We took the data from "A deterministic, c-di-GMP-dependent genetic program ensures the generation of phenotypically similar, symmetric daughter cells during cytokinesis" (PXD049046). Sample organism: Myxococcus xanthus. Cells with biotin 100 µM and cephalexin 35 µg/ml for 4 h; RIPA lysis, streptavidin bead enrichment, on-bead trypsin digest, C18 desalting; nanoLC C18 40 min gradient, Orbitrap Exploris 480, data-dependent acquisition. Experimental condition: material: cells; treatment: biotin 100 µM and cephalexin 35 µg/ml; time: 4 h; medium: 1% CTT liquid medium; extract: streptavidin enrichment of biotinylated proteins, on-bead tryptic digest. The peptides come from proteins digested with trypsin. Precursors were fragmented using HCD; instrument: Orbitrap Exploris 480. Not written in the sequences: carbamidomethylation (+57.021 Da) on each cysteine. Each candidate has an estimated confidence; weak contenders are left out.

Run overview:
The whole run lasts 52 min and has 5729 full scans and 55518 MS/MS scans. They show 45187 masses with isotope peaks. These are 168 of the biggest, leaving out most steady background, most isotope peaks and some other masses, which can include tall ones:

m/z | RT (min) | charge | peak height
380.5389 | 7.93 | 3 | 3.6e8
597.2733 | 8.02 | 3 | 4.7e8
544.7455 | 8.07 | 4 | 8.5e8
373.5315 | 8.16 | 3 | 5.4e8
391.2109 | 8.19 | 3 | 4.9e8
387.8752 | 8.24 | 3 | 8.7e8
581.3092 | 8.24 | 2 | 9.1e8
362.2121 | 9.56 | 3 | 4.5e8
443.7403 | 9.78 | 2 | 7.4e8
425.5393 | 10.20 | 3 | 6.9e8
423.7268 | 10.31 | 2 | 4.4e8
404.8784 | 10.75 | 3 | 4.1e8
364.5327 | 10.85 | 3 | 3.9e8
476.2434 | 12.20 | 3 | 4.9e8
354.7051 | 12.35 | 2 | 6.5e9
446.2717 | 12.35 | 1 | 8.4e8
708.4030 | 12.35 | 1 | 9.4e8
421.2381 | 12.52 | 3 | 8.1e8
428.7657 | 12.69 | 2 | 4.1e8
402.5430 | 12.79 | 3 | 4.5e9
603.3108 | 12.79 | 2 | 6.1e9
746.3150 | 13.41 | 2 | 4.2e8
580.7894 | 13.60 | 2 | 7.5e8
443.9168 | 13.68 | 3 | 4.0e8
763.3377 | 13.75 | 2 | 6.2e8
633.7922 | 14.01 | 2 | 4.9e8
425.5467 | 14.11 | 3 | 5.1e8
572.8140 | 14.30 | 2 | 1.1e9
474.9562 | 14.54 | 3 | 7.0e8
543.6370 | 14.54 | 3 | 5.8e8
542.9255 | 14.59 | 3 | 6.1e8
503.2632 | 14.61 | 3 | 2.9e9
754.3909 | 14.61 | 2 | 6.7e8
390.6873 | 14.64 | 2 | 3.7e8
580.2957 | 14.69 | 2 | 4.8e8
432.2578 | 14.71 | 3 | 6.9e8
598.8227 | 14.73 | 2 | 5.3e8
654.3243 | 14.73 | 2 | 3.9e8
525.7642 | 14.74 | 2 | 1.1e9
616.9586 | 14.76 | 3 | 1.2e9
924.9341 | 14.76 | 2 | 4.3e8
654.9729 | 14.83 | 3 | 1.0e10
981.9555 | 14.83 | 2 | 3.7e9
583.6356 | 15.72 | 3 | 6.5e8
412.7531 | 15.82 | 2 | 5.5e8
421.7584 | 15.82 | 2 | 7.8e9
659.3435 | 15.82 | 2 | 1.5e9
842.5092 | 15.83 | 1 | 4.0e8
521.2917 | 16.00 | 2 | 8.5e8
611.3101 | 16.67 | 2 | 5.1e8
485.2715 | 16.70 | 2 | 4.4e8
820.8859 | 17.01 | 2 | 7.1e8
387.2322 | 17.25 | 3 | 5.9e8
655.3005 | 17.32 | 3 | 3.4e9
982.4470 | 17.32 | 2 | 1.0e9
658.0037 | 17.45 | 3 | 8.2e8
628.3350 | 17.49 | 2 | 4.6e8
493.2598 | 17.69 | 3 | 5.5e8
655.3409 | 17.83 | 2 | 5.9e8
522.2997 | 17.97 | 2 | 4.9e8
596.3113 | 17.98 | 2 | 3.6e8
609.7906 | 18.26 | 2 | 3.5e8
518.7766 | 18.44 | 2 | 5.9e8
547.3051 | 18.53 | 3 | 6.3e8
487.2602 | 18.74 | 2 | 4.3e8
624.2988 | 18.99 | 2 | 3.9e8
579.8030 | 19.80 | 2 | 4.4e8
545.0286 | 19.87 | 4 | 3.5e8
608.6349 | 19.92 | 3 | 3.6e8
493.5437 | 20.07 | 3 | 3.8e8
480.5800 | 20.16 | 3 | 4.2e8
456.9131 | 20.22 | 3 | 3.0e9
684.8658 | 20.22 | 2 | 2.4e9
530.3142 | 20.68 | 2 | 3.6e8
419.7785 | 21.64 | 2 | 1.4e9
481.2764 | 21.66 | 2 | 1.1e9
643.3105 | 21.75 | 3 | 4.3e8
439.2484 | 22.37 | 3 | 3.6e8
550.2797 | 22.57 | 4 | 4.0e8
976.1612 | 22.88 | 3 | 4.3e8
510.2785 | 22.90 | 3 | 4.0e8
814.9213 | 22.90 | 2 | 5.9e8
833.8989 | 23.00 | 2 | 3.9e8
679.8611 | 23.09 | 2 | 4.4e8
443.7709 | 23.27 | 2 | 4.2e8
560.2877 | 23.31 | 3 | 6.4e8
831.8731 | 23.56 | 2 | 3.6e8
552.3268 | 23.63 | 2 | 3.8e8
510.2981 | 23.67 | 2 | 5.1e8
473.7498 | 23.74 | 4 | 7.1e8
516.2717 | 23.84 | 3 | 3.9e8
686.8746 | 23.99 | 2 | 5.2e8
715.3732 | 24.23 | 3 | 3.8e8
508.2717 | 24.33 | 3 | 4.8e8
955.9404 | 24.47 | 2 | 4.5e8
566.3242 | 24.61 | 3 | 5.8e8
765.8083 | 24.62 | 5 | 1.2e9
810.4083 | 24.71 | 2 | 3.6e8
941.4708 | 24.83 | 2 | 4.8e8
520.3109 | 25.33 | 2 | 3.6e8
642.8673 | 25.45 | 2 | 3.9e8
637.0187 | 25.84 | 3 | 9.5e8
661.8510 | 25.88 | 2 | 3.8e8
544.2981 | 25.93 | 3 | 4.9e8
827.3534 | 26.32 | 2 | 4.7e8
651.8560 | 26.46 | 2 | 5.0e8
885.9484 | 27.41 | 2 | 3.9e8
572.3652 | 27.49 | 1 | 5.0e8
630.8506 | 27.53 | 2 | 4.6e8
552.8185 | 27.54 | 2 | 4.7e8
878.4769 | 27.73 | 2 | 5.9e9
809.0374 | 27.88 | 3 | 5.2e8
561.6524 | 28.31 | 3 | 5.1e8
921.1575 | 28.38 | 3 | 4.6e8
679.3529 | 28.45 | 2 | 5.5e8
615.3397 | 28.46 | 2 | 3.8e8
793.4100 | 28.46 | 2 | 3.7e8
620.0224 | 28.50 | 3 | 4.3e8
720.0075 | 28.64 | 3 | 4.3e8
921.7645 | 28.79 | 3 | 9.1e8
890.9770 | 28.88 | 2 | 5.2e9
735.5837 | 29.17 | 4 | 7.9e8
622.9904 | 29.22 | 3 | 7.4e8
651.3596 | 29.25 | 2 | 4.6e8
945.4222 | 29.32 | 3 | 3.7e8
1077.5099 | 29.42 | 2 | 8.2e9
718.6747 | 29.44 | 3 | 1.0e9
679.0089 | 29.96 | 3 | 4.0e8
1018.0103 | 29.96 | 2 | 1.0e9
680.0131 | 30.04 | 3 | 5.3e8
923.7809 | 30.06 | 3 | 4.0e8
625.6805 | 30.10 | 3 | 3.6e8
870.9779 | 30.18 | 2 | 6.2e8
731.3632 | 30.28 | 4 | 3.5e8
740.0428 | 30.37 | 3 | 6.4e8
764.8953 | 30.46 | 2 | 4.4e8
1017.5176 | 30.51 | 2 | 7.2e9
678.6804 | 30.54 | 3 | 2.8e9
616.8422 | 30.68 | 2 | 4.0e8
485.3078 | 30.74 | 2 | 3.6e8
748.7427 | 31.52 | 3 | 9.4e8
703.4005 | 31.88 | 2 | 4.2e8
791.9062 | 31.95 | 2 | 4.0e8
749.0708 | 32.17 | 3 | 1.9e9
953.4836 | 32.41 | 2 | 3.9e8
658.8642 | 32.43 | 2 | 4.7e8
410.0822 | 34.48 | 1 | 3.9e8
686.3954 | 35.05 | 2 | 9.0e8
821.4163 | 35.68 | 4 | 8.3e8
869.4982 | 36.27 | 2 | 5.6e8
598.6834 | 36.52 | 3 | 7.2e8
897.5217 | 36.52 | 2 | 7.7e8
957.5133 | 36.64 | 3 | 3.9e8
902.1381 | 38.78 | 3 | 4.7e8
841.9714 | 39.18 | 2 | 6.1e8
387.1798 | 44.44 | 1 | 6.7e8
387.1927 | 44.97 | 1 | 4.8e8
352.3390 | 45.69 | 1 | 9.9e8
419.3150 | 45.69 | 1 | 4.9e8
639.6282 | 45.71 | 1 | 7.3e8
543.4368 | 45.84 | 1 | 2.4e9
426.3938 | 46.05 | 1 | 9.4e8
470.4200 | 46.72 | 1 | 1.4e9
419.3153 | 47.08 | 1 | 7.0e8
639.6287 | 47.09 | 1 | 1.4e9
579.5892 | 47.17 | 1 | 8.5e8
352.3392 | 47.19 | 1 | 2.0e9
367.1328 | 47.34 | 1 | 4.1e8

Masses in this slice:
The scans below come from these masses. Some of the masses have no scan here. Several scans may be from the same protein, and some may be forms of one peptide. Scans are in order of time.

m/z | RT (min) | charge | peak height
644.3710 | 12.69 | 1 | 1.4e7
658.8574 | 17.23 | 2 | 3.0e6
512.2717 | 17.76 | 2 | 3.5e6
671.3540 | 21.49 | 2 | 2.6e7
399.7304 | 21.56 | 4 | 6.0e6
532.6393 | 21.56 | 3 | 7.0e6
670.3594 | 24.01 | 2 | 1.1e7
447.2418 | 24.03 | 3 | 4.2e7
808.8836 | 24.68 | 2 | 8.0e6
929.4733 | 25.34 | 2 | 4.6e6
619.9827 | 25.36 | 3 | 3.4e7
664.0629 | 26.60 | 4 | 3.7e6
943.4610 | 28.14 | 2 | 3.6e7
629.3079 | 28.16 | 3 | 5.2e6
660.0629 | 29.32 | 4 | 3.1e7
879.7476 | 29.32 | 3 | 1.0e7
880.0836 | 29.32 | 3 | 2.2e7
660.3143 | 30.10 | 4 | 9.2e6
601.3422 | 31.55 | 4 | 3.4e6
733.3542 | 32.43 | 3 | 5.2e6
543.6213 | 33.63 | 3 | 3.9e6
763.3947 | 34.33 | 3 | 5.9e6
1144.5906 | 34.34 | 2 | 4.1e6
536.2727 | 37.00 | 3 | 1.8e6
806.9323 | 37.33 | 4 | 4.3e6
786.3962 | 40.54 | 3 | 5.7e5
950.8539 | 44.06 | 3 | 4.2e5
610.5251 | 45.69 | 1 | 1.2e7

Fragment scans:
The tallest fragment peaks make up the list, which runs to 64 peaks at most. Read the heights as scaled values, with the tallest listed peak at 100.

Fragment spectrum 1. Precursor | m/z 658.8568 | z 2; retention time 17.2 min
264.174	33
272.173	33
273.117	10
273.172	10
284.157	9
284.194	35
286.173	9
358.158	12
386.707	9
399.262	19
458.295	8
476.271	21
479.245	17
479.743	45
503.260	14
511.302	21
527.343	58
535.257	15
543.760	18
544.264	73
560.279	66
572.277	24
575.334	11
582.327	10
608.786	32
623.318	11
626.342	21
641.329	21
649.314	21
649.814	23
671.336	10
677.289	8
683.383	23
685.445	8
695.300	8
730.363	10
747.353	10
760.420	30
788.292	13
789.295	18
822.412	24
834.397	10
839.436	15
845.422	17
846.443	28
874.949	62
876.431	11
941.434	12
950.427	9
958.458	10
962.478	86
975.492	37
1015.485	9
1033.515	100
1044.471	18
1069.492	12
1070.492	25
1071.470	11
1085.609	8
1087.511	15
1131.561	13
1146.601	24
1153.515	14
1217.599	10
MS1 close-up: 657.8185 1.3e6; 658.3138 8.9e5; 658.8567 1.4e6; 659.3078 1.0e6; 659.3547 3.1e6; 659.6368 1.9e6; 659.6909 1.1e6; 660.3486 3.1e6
Sequence: VAIASDGQVSLEK (firm)
From: ATP-dependent protease subunit HslV (hslV, Q84F94)
Fragment matches: y(10) (1033.515), y(9) (962.478), b(3) (284.194), y(7) (760.420), y(11) (1146.601), y(4) (476.271), y(5) (575.334)

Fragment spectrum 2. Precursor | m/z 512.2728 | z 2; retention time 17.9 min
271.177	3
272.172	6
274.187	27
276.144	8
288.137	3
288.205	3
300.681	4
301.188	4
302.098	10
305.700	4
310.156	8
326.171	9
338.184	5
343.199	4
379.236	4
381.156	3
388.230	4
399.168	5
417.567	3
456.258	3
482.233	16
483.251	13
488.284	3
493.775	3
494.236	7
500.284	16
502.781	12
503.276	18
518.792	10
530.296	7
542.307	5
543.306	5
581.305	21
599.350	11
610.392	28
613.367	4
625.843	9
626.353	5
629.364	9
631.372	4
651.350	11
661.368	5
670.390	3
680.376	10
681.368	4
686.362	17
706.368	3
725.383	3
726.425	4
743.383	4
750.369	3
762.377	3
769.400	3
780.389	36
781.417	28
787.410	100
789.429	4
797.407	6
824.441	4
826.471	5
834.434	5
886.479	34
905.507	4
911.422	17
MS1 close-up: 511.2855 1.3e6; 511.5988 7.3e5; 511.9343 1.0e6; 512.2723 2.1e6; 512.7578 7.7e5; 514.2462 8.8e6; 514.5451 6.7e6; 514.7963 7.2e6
Sequence: HVTWPEVR (firm)
From: Iron-containing redox enzyme family protein (HNV28_09550, A0A7Y4IG14)
Fragment matches: y(6) (787.410), y(7) (886.479), y(2) (274.187), y(5) (686.362), y(4) (500.284), int. PEV (326.171), b(3) (338.184), y(6)-H2O (769.400)

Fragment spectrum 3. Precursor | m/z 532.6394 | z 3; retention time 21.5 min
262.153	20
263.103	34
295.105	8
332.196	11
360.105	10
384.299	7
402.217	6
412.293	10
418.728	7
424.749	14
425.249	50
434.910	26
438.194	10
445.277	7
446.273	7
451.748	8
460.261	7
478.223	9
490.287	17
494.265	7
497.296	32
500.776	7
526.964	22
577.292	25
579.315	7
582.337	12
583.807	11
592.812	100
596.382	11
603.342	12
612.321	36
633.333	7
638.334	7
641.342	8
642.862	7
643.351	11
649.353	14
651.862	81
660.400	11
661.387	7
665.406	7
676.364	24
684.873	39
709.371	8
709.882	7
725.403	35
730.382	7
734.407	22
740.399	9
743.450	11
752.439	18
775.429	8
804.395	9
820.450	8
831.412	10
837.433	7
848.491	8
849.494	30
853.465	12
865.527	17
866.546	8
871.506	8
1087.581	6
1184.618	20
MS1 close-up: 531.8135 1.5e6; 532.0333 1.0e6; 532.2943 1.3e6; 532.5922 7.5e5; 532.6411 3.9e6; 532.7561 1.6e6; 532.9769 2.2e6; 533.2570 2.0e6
Sequence: KVALPSFQLDGHRK (firm)
From: Patatin (HNV28_07855, A0A7Y4MR87)
Fragment matches: y(10)(2+) (592.812), y(12)(2+) (684.873), y(5) (612.321), y(6) (725.403), y(4) (497.296), y(12)-NH3(2+) (676.364), prec-NH3(3+) (526.964), y(13)(2+) (734.407), y(10) (1184.618), y(11)(2+) (649.353), y(7) (853.465), y(10)-H2O(2+) (583.807), b(6) (596.382), b(7) (743.450), b(4) (412.293), b(8) (871.506), a(4) (384.299), y(7)-NH3(2+) (418.728), y(8)(2+) (500.776)
Likely also present: KRPFYQVVVTDSR/3 at m/z 532.30, with y(2) (262.153), y(4) (478.223), y(5) (577.292), y(7) (775.429), b(6) (820.450)

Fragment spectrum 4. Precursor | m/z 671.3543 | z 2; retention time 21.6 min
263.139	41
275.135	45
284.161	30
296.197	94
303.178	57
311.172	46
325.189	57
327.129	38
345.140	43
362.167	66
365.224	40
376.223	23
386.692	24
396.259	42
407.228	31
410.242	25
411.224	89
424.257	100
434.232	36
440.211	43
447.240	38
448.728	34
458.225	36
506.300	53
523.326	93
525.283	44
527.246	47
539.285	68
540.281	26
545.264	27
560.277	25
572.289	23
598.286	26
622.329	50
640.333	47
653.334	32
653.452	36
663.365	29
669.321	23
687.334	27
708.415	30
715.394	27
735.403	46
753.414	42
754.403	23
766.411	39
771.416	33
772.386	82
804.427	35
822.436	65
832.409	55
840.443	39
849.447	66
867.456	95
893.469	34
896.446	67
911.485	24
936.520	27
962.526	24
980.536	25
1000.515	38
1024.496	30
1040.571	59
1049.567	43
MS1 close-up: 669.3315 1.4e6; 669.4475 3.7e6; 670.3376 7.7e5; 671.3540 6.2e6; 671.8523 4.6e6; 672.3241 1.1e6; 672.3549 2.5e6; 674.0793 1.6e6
Sequence: LNPVVDQTLSAAN (firm)
From: Patatin (HNV28_07855, A0A7Y4MR87)
Fragment matches: b(4) (424.257), b(8) (867.456), int. PVV (296.197), b(5) (523.326), int. PVVD (411.224), int. PVVDQ (539.285), y(4) (362.167), b(8)-H2O (849.447), b(3) (325.189), b(5)-NH3 (506.300), int. PVVDQT (640.333), int. NPV (311.172), y(3) (275.135), y(4)-NH3 (345.140), b(10)-H2O (1049.567), a(4) (396.259), b(7) (766.411), y(5)-NH3 (458.225), b(4)-NH3 (407.228), y(7)-NH3 (687.334), int. NPVV (410.242), b(9) (980.536), b(9)-H2O (962.526)

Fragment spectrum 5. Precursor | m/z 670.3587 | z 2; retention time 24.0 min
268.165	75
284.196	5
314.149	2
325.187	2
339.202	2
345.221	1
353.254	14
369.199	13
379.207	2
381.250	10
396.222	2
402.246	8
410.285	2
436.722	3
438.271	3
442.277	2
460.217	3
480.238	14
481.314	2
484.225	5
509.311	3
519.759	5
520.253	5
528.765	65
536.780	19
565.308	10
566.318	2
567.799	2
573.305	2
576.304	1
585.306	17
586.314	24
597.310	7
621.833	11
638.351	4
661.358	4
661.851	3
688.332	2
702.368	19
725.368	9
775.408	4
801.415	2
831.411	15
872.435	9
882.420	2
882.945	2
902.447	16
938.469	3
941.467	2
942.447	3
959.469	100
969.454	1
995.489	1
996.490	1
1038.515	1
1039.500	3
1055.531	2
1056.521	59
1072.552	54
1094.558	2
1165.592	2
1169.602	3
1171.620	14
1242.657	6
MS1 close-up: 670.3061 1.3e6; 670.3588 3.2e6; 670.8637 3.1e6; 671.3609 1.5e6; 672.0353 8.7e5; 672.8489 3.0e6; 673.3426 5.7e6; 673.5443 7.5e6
Sequence: VALPSFQLDGHR (firm)
From: Patatin (HNV28_07855, A0A7Y4MR87)
Fragment matches: y(8) (959.469), y(9)(2+) (528.765), y(9) (1056.521), y(10)(2+) (585.306), y(8)(2+) (480.238), a(4) (353.254), y(3) (369.199), b(4) (381.250), y(6) (725.368), y(7) (872.435), y(5) (597.310), b(3) (284.196), y(9)-NH3(2+) (520.253), y(4) (484.225), y(9)-H2O(2+) (519.759), prec-H2O(2+) (661.358), prec-NH3(2+) (661.851), y(9)-NH3 (1039.500), y(7)(2+) (436.722), y(8)-NH3 (942.447), int. PSFQ (460.217), y(10) (1169.602), int. PSFQLD (688.332), b(11) (1165.592), int. PSFQL (573.305), y(9)-H2O (1038.515), y(10)-H2O(2+) (576.304)

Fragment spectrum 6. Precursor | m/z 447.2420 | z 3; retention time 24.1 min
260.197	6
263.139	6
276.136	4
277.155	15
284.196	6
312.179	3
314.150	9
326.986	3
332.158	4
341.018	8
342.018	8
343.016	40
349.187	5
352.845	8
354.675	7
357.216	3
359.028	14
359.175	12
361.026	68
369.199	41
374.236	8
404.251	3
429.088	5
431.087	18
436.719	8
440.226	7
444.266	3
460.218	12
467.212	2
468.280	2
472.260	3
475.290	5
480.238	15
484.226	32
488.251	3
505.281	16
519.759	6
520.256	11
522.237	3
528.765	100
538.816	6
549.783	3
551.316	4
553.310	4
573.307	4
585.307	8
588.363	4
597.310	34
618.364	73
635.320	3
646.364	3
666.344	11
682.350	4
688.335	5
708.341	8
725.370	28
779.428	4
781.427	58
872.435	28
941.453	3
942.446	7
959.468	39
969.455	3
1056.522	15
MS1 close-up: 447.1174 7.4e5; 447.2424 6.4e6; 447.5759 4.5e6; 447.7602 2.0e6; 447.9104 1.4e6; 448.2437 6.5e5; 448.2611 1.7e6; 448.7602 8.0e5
The same neutral mass as scan 5, at another charge and at about the same time. Recurring here: that scan's y(6), y(7), y(7)(2+), y(8), y(8)(2+), y(9), y(9)(2+) and y(10)(2+).
Sequence: VALPSFQLDGHR (firm)
From: Patatin (HNV28_07855, A0A7Y4MR87)
Fragment matches: y(9)(2+) (528.765), y(3) (369.199), y(8) (959.468), y(5) (597.310), y(4) (484.226), y(6) (725.370), y(7) (872.435), y(8)(2+) (480.238), y(9) (1056.522), int. PSFQ (460.218), y(9)-NH3(2+) (520.256), int. PSF-H2O (314.150), y(6)-NH3 (708.341), y(7)(2+) (436.719), y(10)(2+) (585.307), y(9)(3+) (352.845), y(8)-NH3 (942.446), y(6)-NH3(2+) (354.675), y(9)-H2O(2+) (519.759), b(3) (284.196), int. PSFQLD (688.335), int. PSF (332.158), int. FQ (276.136), int. PSFQL (573.307), y(2) (312.179), y(8)-H2O (941.453), b(5) (468.280)
Likely also present: RAPDIEALAASVK/3 at m/z 447.59, with y(4) (404.251), b(4) (440.226), y(5) (475.290), b(5) (553.310), b(6) (682.350)

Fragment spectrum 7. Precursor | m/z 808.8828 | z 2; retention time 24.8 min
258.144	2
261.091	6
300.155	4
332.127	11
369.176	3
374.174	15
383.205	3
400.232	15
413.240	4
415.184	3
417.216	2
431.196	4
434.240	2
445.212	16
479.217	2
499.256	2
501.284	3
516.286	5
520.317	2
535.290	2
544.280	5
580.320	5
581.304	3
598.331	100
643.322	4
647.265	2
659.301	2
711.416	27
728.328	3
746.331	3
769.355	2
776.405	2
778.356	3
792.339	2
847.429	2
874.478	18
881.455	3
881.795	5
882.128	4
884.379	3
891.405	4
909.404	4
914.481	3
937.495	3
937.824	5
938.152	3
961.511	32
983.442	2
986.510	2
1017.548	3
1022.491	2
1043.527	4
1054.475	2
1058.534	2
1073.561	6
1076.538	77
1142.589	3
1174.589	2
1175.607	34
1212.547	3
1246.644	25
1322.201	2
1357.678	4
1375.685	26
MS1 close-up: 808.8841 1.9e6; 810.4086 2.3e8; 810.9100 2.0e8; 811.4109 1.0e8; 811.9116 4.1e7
Sequence: AVSFGTAVDGALDHGEA (fair)
From: Inner membrane protein YqiK (BHS09_17580, A0AAE6G0B5), if the peptide is right
Fragment matches: y(13) (1212.547), y(9) (884.379), y(11) (1054.475), b(3) (258.144), y(10) (983.442), y(8) (769.355)

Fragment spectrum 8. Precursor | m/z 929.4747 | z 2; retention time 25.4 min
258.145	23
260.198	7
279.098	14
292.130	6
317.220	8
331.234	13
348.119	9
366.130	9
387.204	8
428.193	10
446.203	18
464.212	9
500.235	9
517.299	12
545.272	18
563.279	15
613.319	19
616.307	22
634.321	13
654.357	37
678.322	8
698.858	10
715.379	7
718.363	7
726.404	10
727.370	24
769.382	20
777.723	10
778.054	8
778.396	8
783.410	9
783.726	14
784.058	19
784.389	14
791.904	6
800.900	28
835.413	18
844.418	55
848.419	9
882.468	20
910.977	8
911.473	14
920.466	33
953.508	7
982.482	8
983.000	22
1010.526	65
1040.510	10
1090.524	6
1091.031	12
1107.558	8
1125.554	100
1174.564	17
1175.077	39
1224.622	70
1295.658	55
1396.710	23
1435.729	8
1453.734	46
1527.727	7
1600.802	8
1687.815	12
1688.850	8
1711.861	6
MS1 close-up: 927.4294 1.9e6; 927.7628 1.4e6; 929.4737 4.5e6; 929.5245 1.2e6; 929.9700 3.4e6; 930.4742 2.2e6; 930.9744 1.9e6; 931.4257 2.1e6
Sequence: AVSFGTAVDGALDHGEALK (firm)
From: Inner membrane protein YqiK (BHS09_17580, A0AAE6G0B5)
Fragment matches: y(11) (1125.554), y(12) (1224.622), y(10) (1010.526), y(17)(2+) (844.418), y(13) (1295.658), y(15) (1453.734), y(6) (654.357), prec-H2O(2+) (920.466), y(16)(2+) (800.900), y(15)(2+) (727.370), y(14) (1396.710), b(3) (258.145), b(7)-H2O (616.307), y(7) (769.382), y(8) (882.468), b(6)-H2O (545.272), y(17)-H2O(2+) (835.413), b(6) (563.279), b(7) (634.321), y(3) (331.234), y(5) (517.299), y(17) (1687.815), y(14)(2+) (698.858), b(9) (848.419), y(15)-H2O (1435.729), y(16) (1600.802), b(4)-H2O (387.204), y(15)-H2O(2+) (718.363), y(9) (953.508), y(2) (260.198), b(8)-H2O (715.379), int. SFG (292.130), y(16)-H2O(2+) (791.904)

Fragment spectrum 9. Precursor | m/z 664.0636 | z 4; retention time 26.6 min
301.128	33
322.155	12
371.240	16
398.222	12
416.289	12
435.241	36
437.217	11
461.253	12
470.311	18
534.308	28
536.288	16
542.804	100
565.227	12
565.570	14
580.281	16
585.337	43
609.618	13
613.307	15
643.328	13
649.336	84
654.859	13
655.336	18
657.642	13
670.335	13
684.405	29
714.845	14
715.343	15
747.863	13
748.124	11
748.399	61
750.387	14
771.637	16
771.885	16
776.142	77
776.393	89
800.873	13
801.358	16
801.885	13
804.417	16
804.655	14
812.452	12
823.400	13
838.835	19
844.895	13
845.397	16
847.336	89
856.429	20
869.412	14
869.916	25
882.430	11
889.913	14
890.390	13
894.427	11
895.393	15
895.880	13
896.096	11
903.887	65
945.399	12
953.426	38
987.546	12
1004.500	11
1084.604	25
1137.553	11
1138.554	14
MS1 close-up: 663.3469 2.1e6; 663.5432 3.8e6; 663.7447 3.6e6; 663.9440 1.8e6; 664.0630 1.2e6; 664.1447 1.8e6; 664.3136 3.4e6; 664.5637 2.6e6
Sequence: IFHNTGPDNDSDHNELVVDVLM[+15.9949]R (firm)
From: Patatin (HNV28_07855, A0A7Y4MR87)
Fragment matches: b(15)(2+) (847.336), y(5) (649.336), b(16)(2+) (903.887), y(6) (748.399), y(5)-CH4SO (585.337), b(17)(2+) (953.426), y(3) (435.241), y(6)-CH4SO (684.405), y(4) (534.308), b(15)-NH3(2+) (838.835), y(4)-CH4SO (470.311), y(13)(2+) (771.885), y(3)-CH4SO (371.240), b(5) (613.307), b(6) (670.335), b(15)(3+) (565.227), b(3) (398.222), y(2) (322.155)

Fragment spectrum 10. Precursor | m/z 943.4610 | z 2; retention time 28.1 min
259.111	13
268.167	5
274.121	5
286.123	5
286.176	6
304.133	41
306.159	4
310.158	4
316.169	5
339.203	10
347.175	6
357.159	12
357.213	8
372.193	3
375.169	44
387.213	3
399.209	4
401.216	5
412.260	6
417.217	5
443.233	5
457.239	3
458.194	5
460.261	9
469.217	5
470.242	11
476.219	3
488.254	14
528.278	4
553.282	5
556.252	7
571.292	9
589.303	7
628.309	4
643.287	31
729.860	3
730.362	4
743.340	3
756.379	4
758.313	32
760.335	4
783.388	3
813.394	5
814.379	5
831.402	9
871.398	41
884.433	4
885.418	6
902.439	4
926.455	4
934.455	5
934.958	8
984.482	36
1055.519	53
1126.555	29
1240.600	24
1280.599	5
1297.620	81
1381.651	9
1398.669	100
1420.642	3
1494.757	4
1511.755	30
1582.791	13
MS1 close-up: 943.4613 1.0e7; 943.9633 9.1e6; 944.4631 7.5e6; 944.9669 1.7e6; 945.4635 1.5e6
Sequence: TAMALTGNAALLDSSYMR (firm)
From: Patatin (HNV28_07855, A0A7Y4MR87)
Fragment matches: y(13) (1398.669), y(12) (1297.620), y(9) (1055.519), b(4) (375.169), y(7) (871.398), b(3) (304.133), y(8) (984.482), y(6) (758.313), y(5) (643.287), y(14) (1511.755), y(10) (1126.555), y(11) (1240.600), b(5) (488.254), y(15) (1582.791), b(4)-H2O (357.159), b(5)-H2O (470.242), b(9) (831.402), y(13)-NH3 (1381.651), b(6)-H2O (571.292), a(5) (460.261), prec-H2O(2+) iso1 (934.958), y(4) (556.252), b(6) (589.303), a(4) (347.175), int. ALT (286.176), b(10)-NH3 (885.418), int. ALT-H2O (268.167), y(12)-NH3 (1280.599), int. MAL (316.169), prec-H2O(2+) (934.455), int. AMA (274.121), int. MALT (417.217), b(9)-H2O (813.394), b(3)-H2O (286.123), b(9)-NH3 (814.379), y(3) (469.217), y(2) (306.159), b(7)-H2O (628.309), b(10) (902.439), b(10)-H2O (884.433), y(14)(2+) (756.379), y(15)-NH3(2+) (783.388), b(8)-NH3 (743.340)

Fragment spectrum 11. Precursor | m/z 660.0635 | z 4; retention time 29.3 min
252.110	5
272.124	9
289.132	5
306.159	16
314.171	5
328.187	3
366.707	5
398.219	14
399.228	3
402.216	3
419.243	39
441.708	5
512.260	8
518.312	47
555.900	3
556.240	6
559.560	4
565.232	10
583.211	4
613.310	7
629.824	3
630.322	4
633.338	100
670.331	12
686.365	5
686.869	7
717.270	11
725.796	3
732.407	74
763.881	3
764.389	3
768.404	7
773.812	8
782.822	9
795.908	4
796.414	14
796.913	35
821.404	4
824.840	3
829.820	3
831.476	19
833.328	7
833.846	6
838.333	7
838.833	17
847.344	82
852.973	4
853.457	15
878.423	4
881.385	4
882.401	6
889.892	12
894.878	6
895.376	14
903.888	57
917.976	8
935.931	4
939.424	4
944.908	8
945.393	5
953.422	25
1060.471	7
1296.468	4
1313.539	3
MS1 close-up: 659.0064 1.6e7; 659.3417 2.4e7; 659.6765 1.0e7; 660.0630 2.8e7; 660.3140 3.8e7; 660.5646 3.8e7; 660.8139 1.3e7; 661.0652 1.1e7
Compared with scan 9, this peptide measures about 16.00 Da lighter. Shared peaks include scan 9's b(3), b(5), b(6), b(15)(2+), b(15)(3+), b(16)(2+) and b(17)(2+). Shifted by that mass: scan 9's y(2) to 306.159, y(3) to 419.243, y(4) to 518.312, y(5) to 633.338, y(6) to 732.407.
Sequence: IFHNTGPDNDSDHNELVVDVLMR (firm)
From: Patatin (HNV28_07855, A0A7Y4MR87)
Fragment matches: y(5) (633.338), b(15)(2+) (847.344), y(6) (732.407), b(16)(2+) (903.888), y(4) (518.312), y(3) (419.243), b(17)(2+) (953.422), y(7) (831.476), b(15)-NH3(2+) (838.833), y(2) (306.159), b(16)-NH3(2+) (895.376), b(3) (398.219), b(6) (670.331), b(15)(3+) (565.232), b(14)(2+) (782.822), b(14)-H2O(2+) (773.812), b(17)-NH3(2+) (944.908), b(4) (512.260), b(15)-H2O(2+) (838.333), b(5) (613.310), b(19)(2+) (1060.471), b(10)(2+) (556.240), b(16)-H2O(2+) (894.878), int. VVD (314.171), y(6)(2+) (366.707), y(2)-NH3 (289.132), int. HN (252.110), b(8)(2+) (441.708), y(15)(2+) (878.423), y(14)(2+) (821.404), y(16)(2+) (935.931), b(12) (1313.539), y(13)(2+) iso1 (764.389), y(3)-NH3 (402.216), b(13)(2+) (725.796), int. DVL (328.187), y(13)(2+) (763.881)

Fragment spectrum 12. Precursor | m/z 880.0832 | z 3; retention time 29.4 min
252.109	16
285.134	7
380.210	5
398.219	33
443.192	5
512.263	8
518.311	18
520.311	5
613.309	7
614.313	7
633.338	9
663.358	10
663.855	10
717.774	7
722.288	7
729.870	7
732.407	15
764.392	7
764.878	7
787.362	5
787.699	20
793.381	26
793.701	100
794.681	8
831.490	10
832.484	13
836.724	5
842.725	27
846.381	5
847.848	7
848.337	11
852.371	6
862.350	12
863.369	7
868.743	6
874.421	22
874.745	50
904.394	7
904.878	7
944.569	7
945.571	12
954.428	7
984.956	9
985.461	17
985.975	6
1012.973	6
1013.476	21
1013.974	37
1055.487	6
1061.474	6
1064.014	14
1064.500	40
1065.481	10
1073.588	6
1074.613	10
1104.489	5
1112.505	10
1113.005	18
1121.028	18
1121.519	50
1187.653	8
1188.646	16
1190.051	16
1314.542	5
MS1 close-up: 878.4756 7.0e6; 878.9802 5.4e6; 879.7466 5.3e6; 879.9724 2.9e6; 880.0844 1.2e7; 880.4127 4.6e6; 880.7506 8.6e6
Against scan 11, this peptide measures about 1.00 Da heavier. Recurring here: scan 11's b(3), b(4), b(5), y(4), y(5), y(6) and y(7). Shifted by that mass, divided by the ion's charge: that scan's b(15)(2+) to 847.848, b(16)(2+) to 904.394, y(13)(2+) to 764.392.
Sequence: IFHNTGPDNDSDHN[+0.9840]ELVVDVLMR (good)
From: Patatin (HNV28_07855, A0A7Y4MR87)
Fragment matches: y(18)(2+) iso1 (1013.974), b(3) (398.219), prec-NH3(3+) (874.421), y(18)(2+) (1013.476), y(20)-NH3(2+) iso1 (1113.005), y(20)(2+) (1121.028), y(4) (518.311), y(17)(2+) iso1 (985.461), y(10) (1188.646), y(6) (732.407), y(19)(2+) (1064.014), y(20)-NH3(2+) (1112.505), y(7) (831.490), y(11)(2+) iso1 (663.855), y(11)(2+) (663.358), y(17)(2+) (984.956), y(5) (633.338), b(4) (512.263), y(8) (944.569), y(13)(2+) (764.392), b(5) (613.309), b(15)(2+) (847.848), b(16)(2+) (904.394), y(19)-NH3(2+) (1055.487), y(9) (1073.588), b(3)-H2O (380.210)

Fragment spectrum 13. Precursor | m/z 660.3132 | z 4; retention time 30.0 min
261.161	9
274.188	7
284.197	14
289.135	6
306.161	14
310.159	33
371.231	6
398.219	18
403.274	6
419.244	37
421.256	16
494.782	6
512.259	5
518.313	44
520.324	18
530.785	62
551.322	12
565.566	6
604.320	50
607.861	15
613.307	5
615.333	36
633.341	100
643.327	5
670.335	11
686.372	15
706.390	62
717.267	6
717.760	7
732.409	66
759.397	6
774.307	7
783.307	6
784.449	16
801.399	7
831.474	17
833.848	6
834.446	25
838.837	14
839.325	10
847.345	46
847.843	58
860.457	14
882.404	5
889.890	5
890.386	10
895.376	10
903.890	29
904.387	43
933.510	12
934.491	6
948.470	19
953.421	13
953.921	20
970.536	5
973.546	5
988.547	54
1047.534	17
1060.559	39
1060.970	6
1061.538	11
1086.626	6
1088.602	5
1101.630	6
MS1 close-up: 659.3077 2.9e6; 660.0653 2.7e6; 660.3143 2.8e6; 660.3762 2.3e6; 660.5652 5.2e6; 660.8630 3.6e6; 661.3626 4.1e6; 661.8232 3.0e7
Sequence: IFHNTGPDNDSDHNELVVDVLMR isolated at M+1 (fair); or IFHNTGPDN[+0.9840]DSDHNELVVDVLMR (speculative); or IFHNTGPDNDSDHN[+0.9840]ELVVDVLMR (speculative)
From: Patatin (HNV28_07855, A0A7Y4MR87)
Fragment matches (top candidate): y(5) (633.341), y(6) (732.409), b(15)(2+) iso1 (847.843), b(15)(2+) (847.345), y(4) (518.313), b(16)(2+) iso1 (904.387), y(3) (419.244), y(5)-H2O (615.333), b(16)(2+) (903.890), b(17)(2+) iso1 (953.921), b(3) (398.219), y(7) (831.474), b(15)-NH3(2+) (838.837), y(2) (306.161), b(17)(2+) (953.421), b(6) (670.335), b(16)-NH3(2+) (895.376), b(2) (261.161), b(14)-NH3(2+) (774.307), y(2)-NH3 (289.135), b(4) (512.259), b(8) (882.404), b(5) (613.307)

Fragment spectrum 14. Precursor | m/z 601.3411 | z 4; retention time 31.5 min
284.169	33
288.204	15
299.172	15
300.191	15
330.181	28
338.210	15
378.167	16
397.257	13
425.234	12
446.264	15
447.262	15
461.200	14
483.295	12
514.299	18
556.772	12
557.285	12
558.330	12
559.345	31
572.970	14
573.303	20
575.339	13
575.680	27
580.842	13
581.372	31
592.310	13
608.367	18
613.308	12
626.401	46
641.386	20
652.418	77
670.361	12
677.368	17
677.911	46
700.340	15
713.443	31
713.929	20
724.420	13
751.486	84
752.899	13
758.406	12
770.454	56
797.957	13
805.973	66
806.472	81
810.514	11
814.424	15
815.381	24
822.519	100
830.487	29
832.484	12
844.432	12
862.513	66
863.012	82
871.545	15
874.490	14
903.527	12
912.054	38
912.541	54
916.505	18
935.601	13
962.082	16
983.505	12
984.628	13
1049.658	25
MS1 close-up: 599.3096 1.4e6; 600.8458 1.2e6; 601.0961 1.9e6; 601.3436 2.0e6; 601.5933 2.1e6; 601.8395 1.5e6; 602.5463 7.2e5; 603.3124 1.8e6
Sequence: EILSKPGLSNDAQNLAVAALLHK (good)
From: Inner membrane protein YqiK (BHS09_17580, A0AAE6G0B5)
Fragment matches: y(8) (822.519), y(7) (751.486), y(6) (652.418), y(2) (284.169), y(5) (581.372), y(10) (1049.658), y(18)(2+) (916.505), b(3)-H2O (338.210), int. NLA (299.172), y(3) (397.257), y(11)-NH3(2+) (580.842), y(9) (935.601), b(4)-H2O (425.234)

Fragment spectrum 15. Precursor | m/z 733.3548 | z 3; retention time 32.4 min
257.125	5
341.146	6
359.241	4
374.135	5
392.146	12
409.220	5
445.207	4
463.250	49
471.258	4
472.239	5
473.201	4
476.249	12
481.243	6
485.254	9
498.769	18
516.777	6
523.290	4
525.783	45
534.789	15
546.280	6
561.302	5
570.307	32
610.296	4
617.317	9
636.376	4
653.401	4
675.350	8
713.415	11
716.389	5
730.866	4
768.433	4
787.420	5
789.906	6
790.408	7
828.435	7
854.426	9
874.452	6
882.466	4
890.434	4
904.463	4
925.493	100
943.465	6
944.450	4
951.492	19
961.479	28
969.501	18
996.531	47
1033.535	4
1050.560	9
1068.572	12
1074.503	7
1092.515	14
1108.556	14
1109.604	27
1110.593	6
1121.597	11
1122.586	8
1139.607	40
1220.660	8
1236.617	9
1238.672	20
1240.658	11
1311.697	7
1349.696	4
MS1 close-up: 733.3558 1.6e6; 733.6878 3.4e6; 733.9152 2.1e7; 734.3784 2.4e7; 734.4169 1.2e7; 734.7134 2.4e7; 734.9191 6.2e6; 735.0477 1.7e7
Sequence: EDFVETQLQFSSAVAHFSR (firm)
From: Iron-containing redox enzyme family protein (HNV28_09550, A0A7Y4IG14)
Fragment matches: y(9) (961.479), y(10) (1108.556), int. LQFS (476.249), b(3) (392.146), y(15)(2+) (854.426), y(5) (617.317), y(11) (1236.617), y(12)(2+) (675.350), y(14)(2+) iso1 (790.408), y(9)-H2O (943.465), y(9)(2+) (481.243), y(4) (546.280), y(14)(2+) (789.906), y(8) (874.452), y(6) (716.389), y(9)-H2O(2+) (472.239), y(7) (787.420), b(3)-H2O (374.135), y(3) (409.220), int. TQLQ (471.258), y(13)-NH3(2+) (730.866), y(12) (1349.696), b(4)-H2O (473.201), y(11)-NH3(2+) (610.296)

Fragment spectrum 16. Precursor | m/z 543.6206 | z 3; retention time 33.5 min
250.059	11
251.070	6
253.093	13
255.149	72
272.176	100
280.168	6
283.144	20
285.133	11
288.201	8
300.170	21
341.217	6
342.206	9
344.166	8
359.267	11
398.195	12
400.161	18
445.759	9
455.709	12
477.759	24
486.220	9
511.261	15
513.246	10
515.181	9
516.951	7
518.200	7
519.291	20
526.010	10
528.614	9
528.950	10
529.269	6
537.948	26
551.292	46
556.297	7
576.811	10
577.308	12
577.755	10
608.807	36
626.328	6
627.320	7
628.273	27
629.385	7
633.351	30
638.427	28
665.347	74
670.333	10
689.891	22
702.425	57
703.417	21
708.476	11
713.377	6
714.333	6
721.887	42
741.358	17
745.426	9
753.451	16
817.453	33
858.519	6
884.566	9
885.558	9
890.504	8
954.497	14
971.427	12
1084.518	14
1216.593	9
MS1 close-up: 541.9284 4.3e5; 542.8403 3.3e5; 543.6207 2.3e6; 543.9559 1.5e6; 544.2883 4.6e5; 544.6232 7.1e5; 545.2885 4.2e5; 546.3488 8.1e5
Sequence: WLLDFHDPM[+15.9949]VLVK (firm)
From: Patatin (HNV28_07855, A0A7Y4MR87)
Fragment matches: a(2) (272.176), y(11)(2+) (665.347), y(6) (702.425), y(9)(2+) (551.292), y(12)(2+) (721.887), y(10)(2+) (608.807), y(7) (817.453), y(11)-CH4SO(2+) (633.351), y(6)-CH4SO (638.427), prec-NH3(3+) (537.948), y(8)(2+) (477.759), y(12)-CH4SO(2+) (689.891), b(2) (300.170), y(9)-CH4SO(2+) (519.291), int. DFH (400.161), y(7)-CH4SO (753.451), y(8) (954.497), int. HD (253.093), y(10)-CH4SO(2+) iso1 (577.308), int. FH (285.133), y(3) (359.267), int. LDFH (513.246), y(10)-CH4SO(2+) (576.811), y(10) (1216.593), y(8)-CH4SO(2+) (445.759), int. LLD (342.206), y(8)-CH4SO (890.504), int. PM[+15.9949]V (344.166), y(12)-NH3(2+) (713.377)

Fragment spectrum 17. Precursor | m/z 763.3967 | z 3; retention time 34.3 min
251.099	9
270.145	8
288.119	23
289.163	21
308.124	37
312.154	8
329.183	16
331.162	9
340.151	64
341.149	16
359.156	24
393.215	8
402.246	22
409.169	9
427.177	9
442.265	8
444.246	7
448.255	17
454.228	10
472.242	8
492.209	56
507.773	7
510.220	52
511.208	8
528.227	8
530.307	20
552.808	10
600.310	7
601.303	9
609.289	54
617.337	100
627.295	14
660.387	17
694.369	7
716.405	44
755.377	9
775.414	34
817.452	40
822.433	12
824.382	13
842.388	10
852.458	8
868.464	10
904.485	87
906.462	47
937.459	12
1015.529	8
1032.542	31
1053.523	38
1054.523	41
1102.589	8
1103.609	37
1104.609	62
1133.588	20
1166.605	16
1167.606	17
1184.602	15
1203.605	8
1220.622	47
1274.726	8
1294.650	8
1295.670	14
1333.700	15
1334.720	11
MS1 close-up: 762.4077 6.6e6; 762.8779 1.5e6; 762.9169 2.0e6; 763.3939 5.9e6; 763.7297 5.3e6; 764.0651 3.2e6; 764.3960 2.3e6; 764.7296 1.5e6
Sequence: [-17.0265]-QVESTVQSLLSTQSTVSQLNR (firm)
From: Patatin (HNV28_07855, A0A7Y4MR87)
Fragment matches: y(5) (617.337), y(8) (904.485), b(3) (340.151), b(6)-H2O (609.289), b(5)-H2O (510.220), y(11) (1220.622), y(6) (716.405), y(7) (817.452), y(9) (1032.542), y(3) (402.246), y(2) (289.163), y(10) (1133.588), y(4) (530.307), int. TVQ (329.183), y(12) (1333.700), b(6) (627.295), b(8)-H2O (824.382), y(15)-H2O(2+) (822.433), b(9)-H2O (937.459), b(8) (842.388), b(4)-H2O (409.169), b(4) (427.177), a(3) (312.154), int. QSLL (442.265), b(5) (528.227), b(5)-NH3 (511.208), y(11)-NH3 (1203.605), y(9)-H2O(2+) (507.773), y(5)-NH3 (600.310)

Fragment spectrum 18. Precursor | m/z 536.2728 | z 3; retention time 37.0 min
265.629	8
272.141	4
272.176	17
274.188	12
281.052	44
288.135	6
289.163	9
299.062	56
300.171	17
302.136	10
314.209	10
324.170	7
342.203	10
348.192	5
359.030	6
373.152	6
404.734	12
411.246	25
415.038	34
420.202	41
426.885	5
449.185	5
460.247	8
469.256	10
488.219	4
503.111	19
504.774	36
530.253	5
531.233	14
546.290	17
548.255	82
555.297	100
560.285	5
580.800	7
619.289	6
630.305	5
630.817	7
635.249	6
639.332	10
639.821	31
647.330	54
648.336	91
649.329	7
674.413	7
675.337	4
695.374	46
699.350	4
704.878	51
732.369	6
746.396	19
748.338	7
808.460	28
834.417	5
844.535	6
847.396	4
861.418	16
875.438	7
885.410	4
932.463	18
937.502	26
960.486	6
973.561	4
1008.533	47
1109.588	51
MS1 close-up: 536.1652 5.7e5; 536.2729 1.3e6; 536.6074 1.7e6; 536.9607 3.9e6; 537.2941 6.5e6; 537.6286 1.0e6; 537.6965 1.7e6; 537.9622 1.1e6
Sequence: ILDFWGEVVQMNR (firm)
From: Patatin (HNV28_07855, A0A7Y4MR87)
Fragment matches: y(4) (548.255), y(5) (647.330), y(3) (420.202), y(6) (746.396), y(8) (932.463), b(7) (861.418), y(4)-NH3 (531.233), a(3) (314.209), b(3) (342.203), y(2) (289.163), y(5)(2+) (324.170), y(7) (875.438), int. WGE (373.152), b(6) (732.369), b(8) (960.486), y(4)-H2O (530.253), y(5)-NH3 (630.305), int. DFW (449.185), b(5) (675.337)
Likely also present: SLLWTAELFHHVR/3 at m/z 536.96, with y(2) (274.188), y(3) (411.246), y(5) (695.374), y(6) (808.460), y(7) (937.502), y(8) (1008.533), y(9) (1109.588)

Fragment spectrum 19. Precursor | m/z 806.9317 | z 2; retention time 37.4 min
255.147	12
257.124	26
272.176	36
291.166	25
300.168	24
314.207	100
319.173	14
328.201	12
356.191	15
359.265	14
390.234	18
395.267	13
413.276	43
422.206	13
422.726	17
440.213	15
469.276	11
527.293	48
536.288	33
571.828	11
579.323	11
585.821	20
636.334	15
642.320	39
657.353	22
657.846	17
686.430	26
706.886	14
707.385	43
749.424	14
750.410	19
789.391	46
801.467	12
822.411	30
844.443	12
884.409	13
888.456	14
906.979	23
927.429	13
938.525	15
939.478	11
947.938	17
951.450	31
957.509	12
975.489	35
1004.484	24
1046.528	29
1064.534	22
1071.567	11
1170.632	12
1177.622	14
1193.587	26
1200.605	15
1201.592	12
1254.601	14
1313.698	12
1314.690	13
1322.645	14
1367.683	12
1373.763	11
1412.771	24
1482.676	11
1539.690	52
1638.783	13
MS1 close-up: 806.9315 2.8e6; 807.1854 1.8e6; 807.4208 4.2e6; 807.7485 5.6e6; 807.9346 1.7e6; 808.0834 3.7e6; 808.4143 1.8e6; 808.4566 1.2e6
Against scan 16, this peptide measures about 15.99 Da lighter. The peaks in common include scan 16's b(2) and y(3). Moved by the same mass, divided by the ion's charge: that scan's y(6) to 686.430, y(7) to 801.467, y(8) to 938.525, y(10) to 1200.605, y(11)(2+) to 657.353.
Sequence: WLLDFHDPMVLVK (firm)
From: Patatin (HNV28_07855, A0A7Y4MR87)
Fragment matches: a(2) (272.176), y(6) (686.430), b(2) (300.168), y(11)(2+) (657.353), y(8) (938.525), y(10) (1200.605), b(10) (1254.601), y(3) (359.265), b(7) (927.429), y(11) iso1 (1314.690), y(11) (1313.698), b(11) (1367.683), y(7) (801.467)
Likely also present: HVHLSGGVGLGGVLEPPSASPVIIEDGAFLGSR/4 at m/z 806.93, with y(3) (319.173), y(5) (579.323), y(7) (707.385), y(8) (822.411), b(9) (844.443), y(9) (951.450), y(10) (1064.534), b(12) (1071.567), y(11) (1177.622), b(15) (1412.771)

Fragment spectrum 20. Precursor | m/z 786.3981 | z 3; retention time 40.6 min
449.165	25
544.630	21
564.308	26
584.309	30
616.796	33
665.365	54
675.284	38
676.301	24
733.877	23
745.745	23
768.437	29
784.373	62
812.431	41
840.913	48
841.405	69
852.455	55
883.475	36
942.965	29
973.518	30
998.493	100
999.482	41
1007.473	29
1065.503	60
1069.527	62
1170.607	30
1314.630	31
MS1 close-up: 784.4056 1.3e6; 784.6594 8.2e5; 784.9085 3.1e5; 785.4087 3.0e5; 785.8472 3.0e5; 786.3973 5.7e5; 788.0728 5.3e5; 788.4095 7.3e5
Sequence: LGEGQVLAGFAGSTADAFTLFER (good)
From: ATP-dependent protease subunit HslV (hslV, Q84F94)
Fragment matches: y(8) (998.493), y(9) (1069.527), y(5) (665.365), y(6) (812.431), y(7) (883.475), y(12) (1314.630), b(6) (584.309), b(8) (768.437), y(4) (564.308)

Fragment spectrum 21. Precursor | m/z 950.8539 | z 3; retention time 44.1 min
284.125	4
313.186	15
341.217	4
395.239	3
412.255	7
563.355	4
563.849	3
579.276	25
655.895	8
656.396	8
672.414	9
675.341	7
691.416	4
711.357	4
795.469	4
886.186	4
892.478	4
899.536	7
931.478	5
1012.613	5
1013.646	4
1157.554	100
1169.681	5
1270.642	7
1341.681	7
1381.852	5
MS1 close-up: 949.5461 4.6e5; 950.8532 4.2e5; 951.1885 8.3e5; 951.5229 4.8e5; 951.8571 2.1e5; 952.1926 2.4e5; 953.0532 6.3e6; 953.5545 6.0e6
Sequence: LAQVFLNLLINAAQALPEGQAGTNEVR (good)
From: histidine kinase (mokA, Q9AJP5)
Fragment matches: y(11) (1157.554), y(11)(2+) (579.276), b(3) (313.186), b(6) (672.414), y(13) (1341.681), y(6) (675.341), b(8) (899.536), y(12) (1270.642), b(4) (412.255), b(9) (1012.613), int. LNL (341.217), int. PEG (284.125)

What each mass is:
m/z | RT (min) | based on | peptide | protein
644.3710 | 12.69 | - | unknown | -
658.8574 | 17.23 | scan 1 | VAIASDGQVSLEK | hslV
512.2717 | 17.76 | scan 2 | HVTWPEVR | Iron-containing redox enzyme family protein (A0A7Y4IG14)
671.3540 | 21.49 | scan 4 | LNPVVDQTLSAAN | Patatin (A0A7Y4MR87)
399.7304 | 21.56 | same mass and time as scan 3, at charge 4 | KVALPSFQLDGHRK | Patatin (A0A7Y4MR87)
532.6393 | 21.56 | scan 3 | KVALPSFQLDGHRK | Patatin (A0A7Y4MR87)
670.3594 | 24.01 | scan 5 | VALPSFQLDGHR | Patatin (A0A7Y4MR87)
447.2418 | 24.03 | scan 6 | VALPSFQLDGHR | Patatin (A0A7Y4MR87)
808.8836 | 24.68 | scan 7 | AVSFGTAVDGALDHGEA (uncertain) | Inner membrane protein YqiK (A0AAE6G0B5), if the peptide is right
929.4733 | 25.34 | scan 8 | AVSFGTAVDGALDHGEALK | Inner membrane protein YqiK (A0AAE6G0B5)
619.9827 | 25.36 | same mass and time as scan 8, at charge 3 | AVSFGTAVDGALDHGEALK | Inner membrane protein YqiK (A0AAE6G0B5)
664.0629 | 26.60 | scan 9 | IFHNTGPDNDSDHNELVVDVLM[+15.9949]R | Patatin (A0A7Y4MR87)
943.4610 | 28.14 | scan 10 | TAMALTGNAALLDSSYMR | Patatin (A0A7Y4MR87)
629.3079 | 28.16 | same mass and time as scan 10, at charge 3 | TAMALTGNAALLDSSYMR | Patatin (A0A7Y4MR87)
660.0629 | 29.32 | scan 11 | IFHNTGPDNDSDHNELVVDVLMR | Patatin (A0A7Y4MR87)
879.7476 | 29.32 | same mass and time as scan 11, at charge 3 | IFHNTGPDNDSDHNELVVDVLMR | Patatin (A0A7Y4MR87)
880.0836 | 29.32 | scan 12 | IFHNTGPDNDSDHN[+0.9840]ELVVDVLMR | Patatin (A0A7Y4MR87)
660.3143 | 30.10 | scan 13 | IFHNTGPDNDSDHNELVVDVLMR isolated at M+1 (modification uncertain) | Patatin (A0A7Y4MR87)
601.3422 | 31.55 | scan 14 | EILSKPGLSNDAQNLAVAALLHK | Inner membrane protein YqiK (A0AAE6G0B5)
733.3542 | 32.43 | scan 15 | EDFVETQLQFSSAVAHFSR | Iron-containing redox enzyme family protein (A0A7Y4IG14)
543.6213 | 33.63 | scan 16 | WLLDFHDPM[+15.9949]VLVK | Patatin (A0A7Y4MR87)
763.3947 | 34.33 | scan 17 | [-17.0265]-QVESTVQSLLSTQSTVSQLNR | Patatin (A0A7Y4MR87)
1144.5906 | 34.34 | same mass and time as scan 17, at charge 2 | [-17.0265]-QVESTVQSLLSTQSTVSQLNR | Patatin (A0A7Y4MR87)
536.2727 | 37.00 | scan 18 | ILDFWGEVVQMNR | Patatin (A0A7Y4MR87)
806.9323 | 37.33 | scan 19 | WLLDFHDPMVLVK | Patatin (A0A7Y4MR87)
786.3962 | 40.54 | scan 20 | LGEGQVLAGFAGSTADAFTLFER | hslV
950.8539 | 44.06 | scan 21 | LAQVFLNLLINAAQALPEGQAGTNEVR | mokA
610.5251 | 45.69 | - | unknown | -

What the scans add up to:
- Scans 1 and 20: 2 peptides of ATP-dependent protease subunit HslV (hslV, Q84F94). These scans cover residues 16-28 and 41-63 of its 175 residues.
- Scans 2 and 15: 2 peptides of Iron-containing redox enzyme family protein (HNV28_09550, A0A7Y4IG14). These scans cover residues 42-60 and 116-123 of its 235 residues.
- Scans 3, 4, 5, 6, 9, 10, 11, 12, 13, 16, 17, 18 and 19: 8 peptides of Patatin (HNV28_07855, A0A7Y4MR87). These scans cover residues 74-86, 94-111, 130-143, 152-174, 269-281, 306-318 and 321-341 of its 359 residues.
- Scans 8 and 14: 2 peptides of Inner membrane protein YqiK (BHS09_17580, A0AAE6G0B5). These scans cover residues 633-651 and 670-692 of its 722 residues. Scan 7 may belong here too.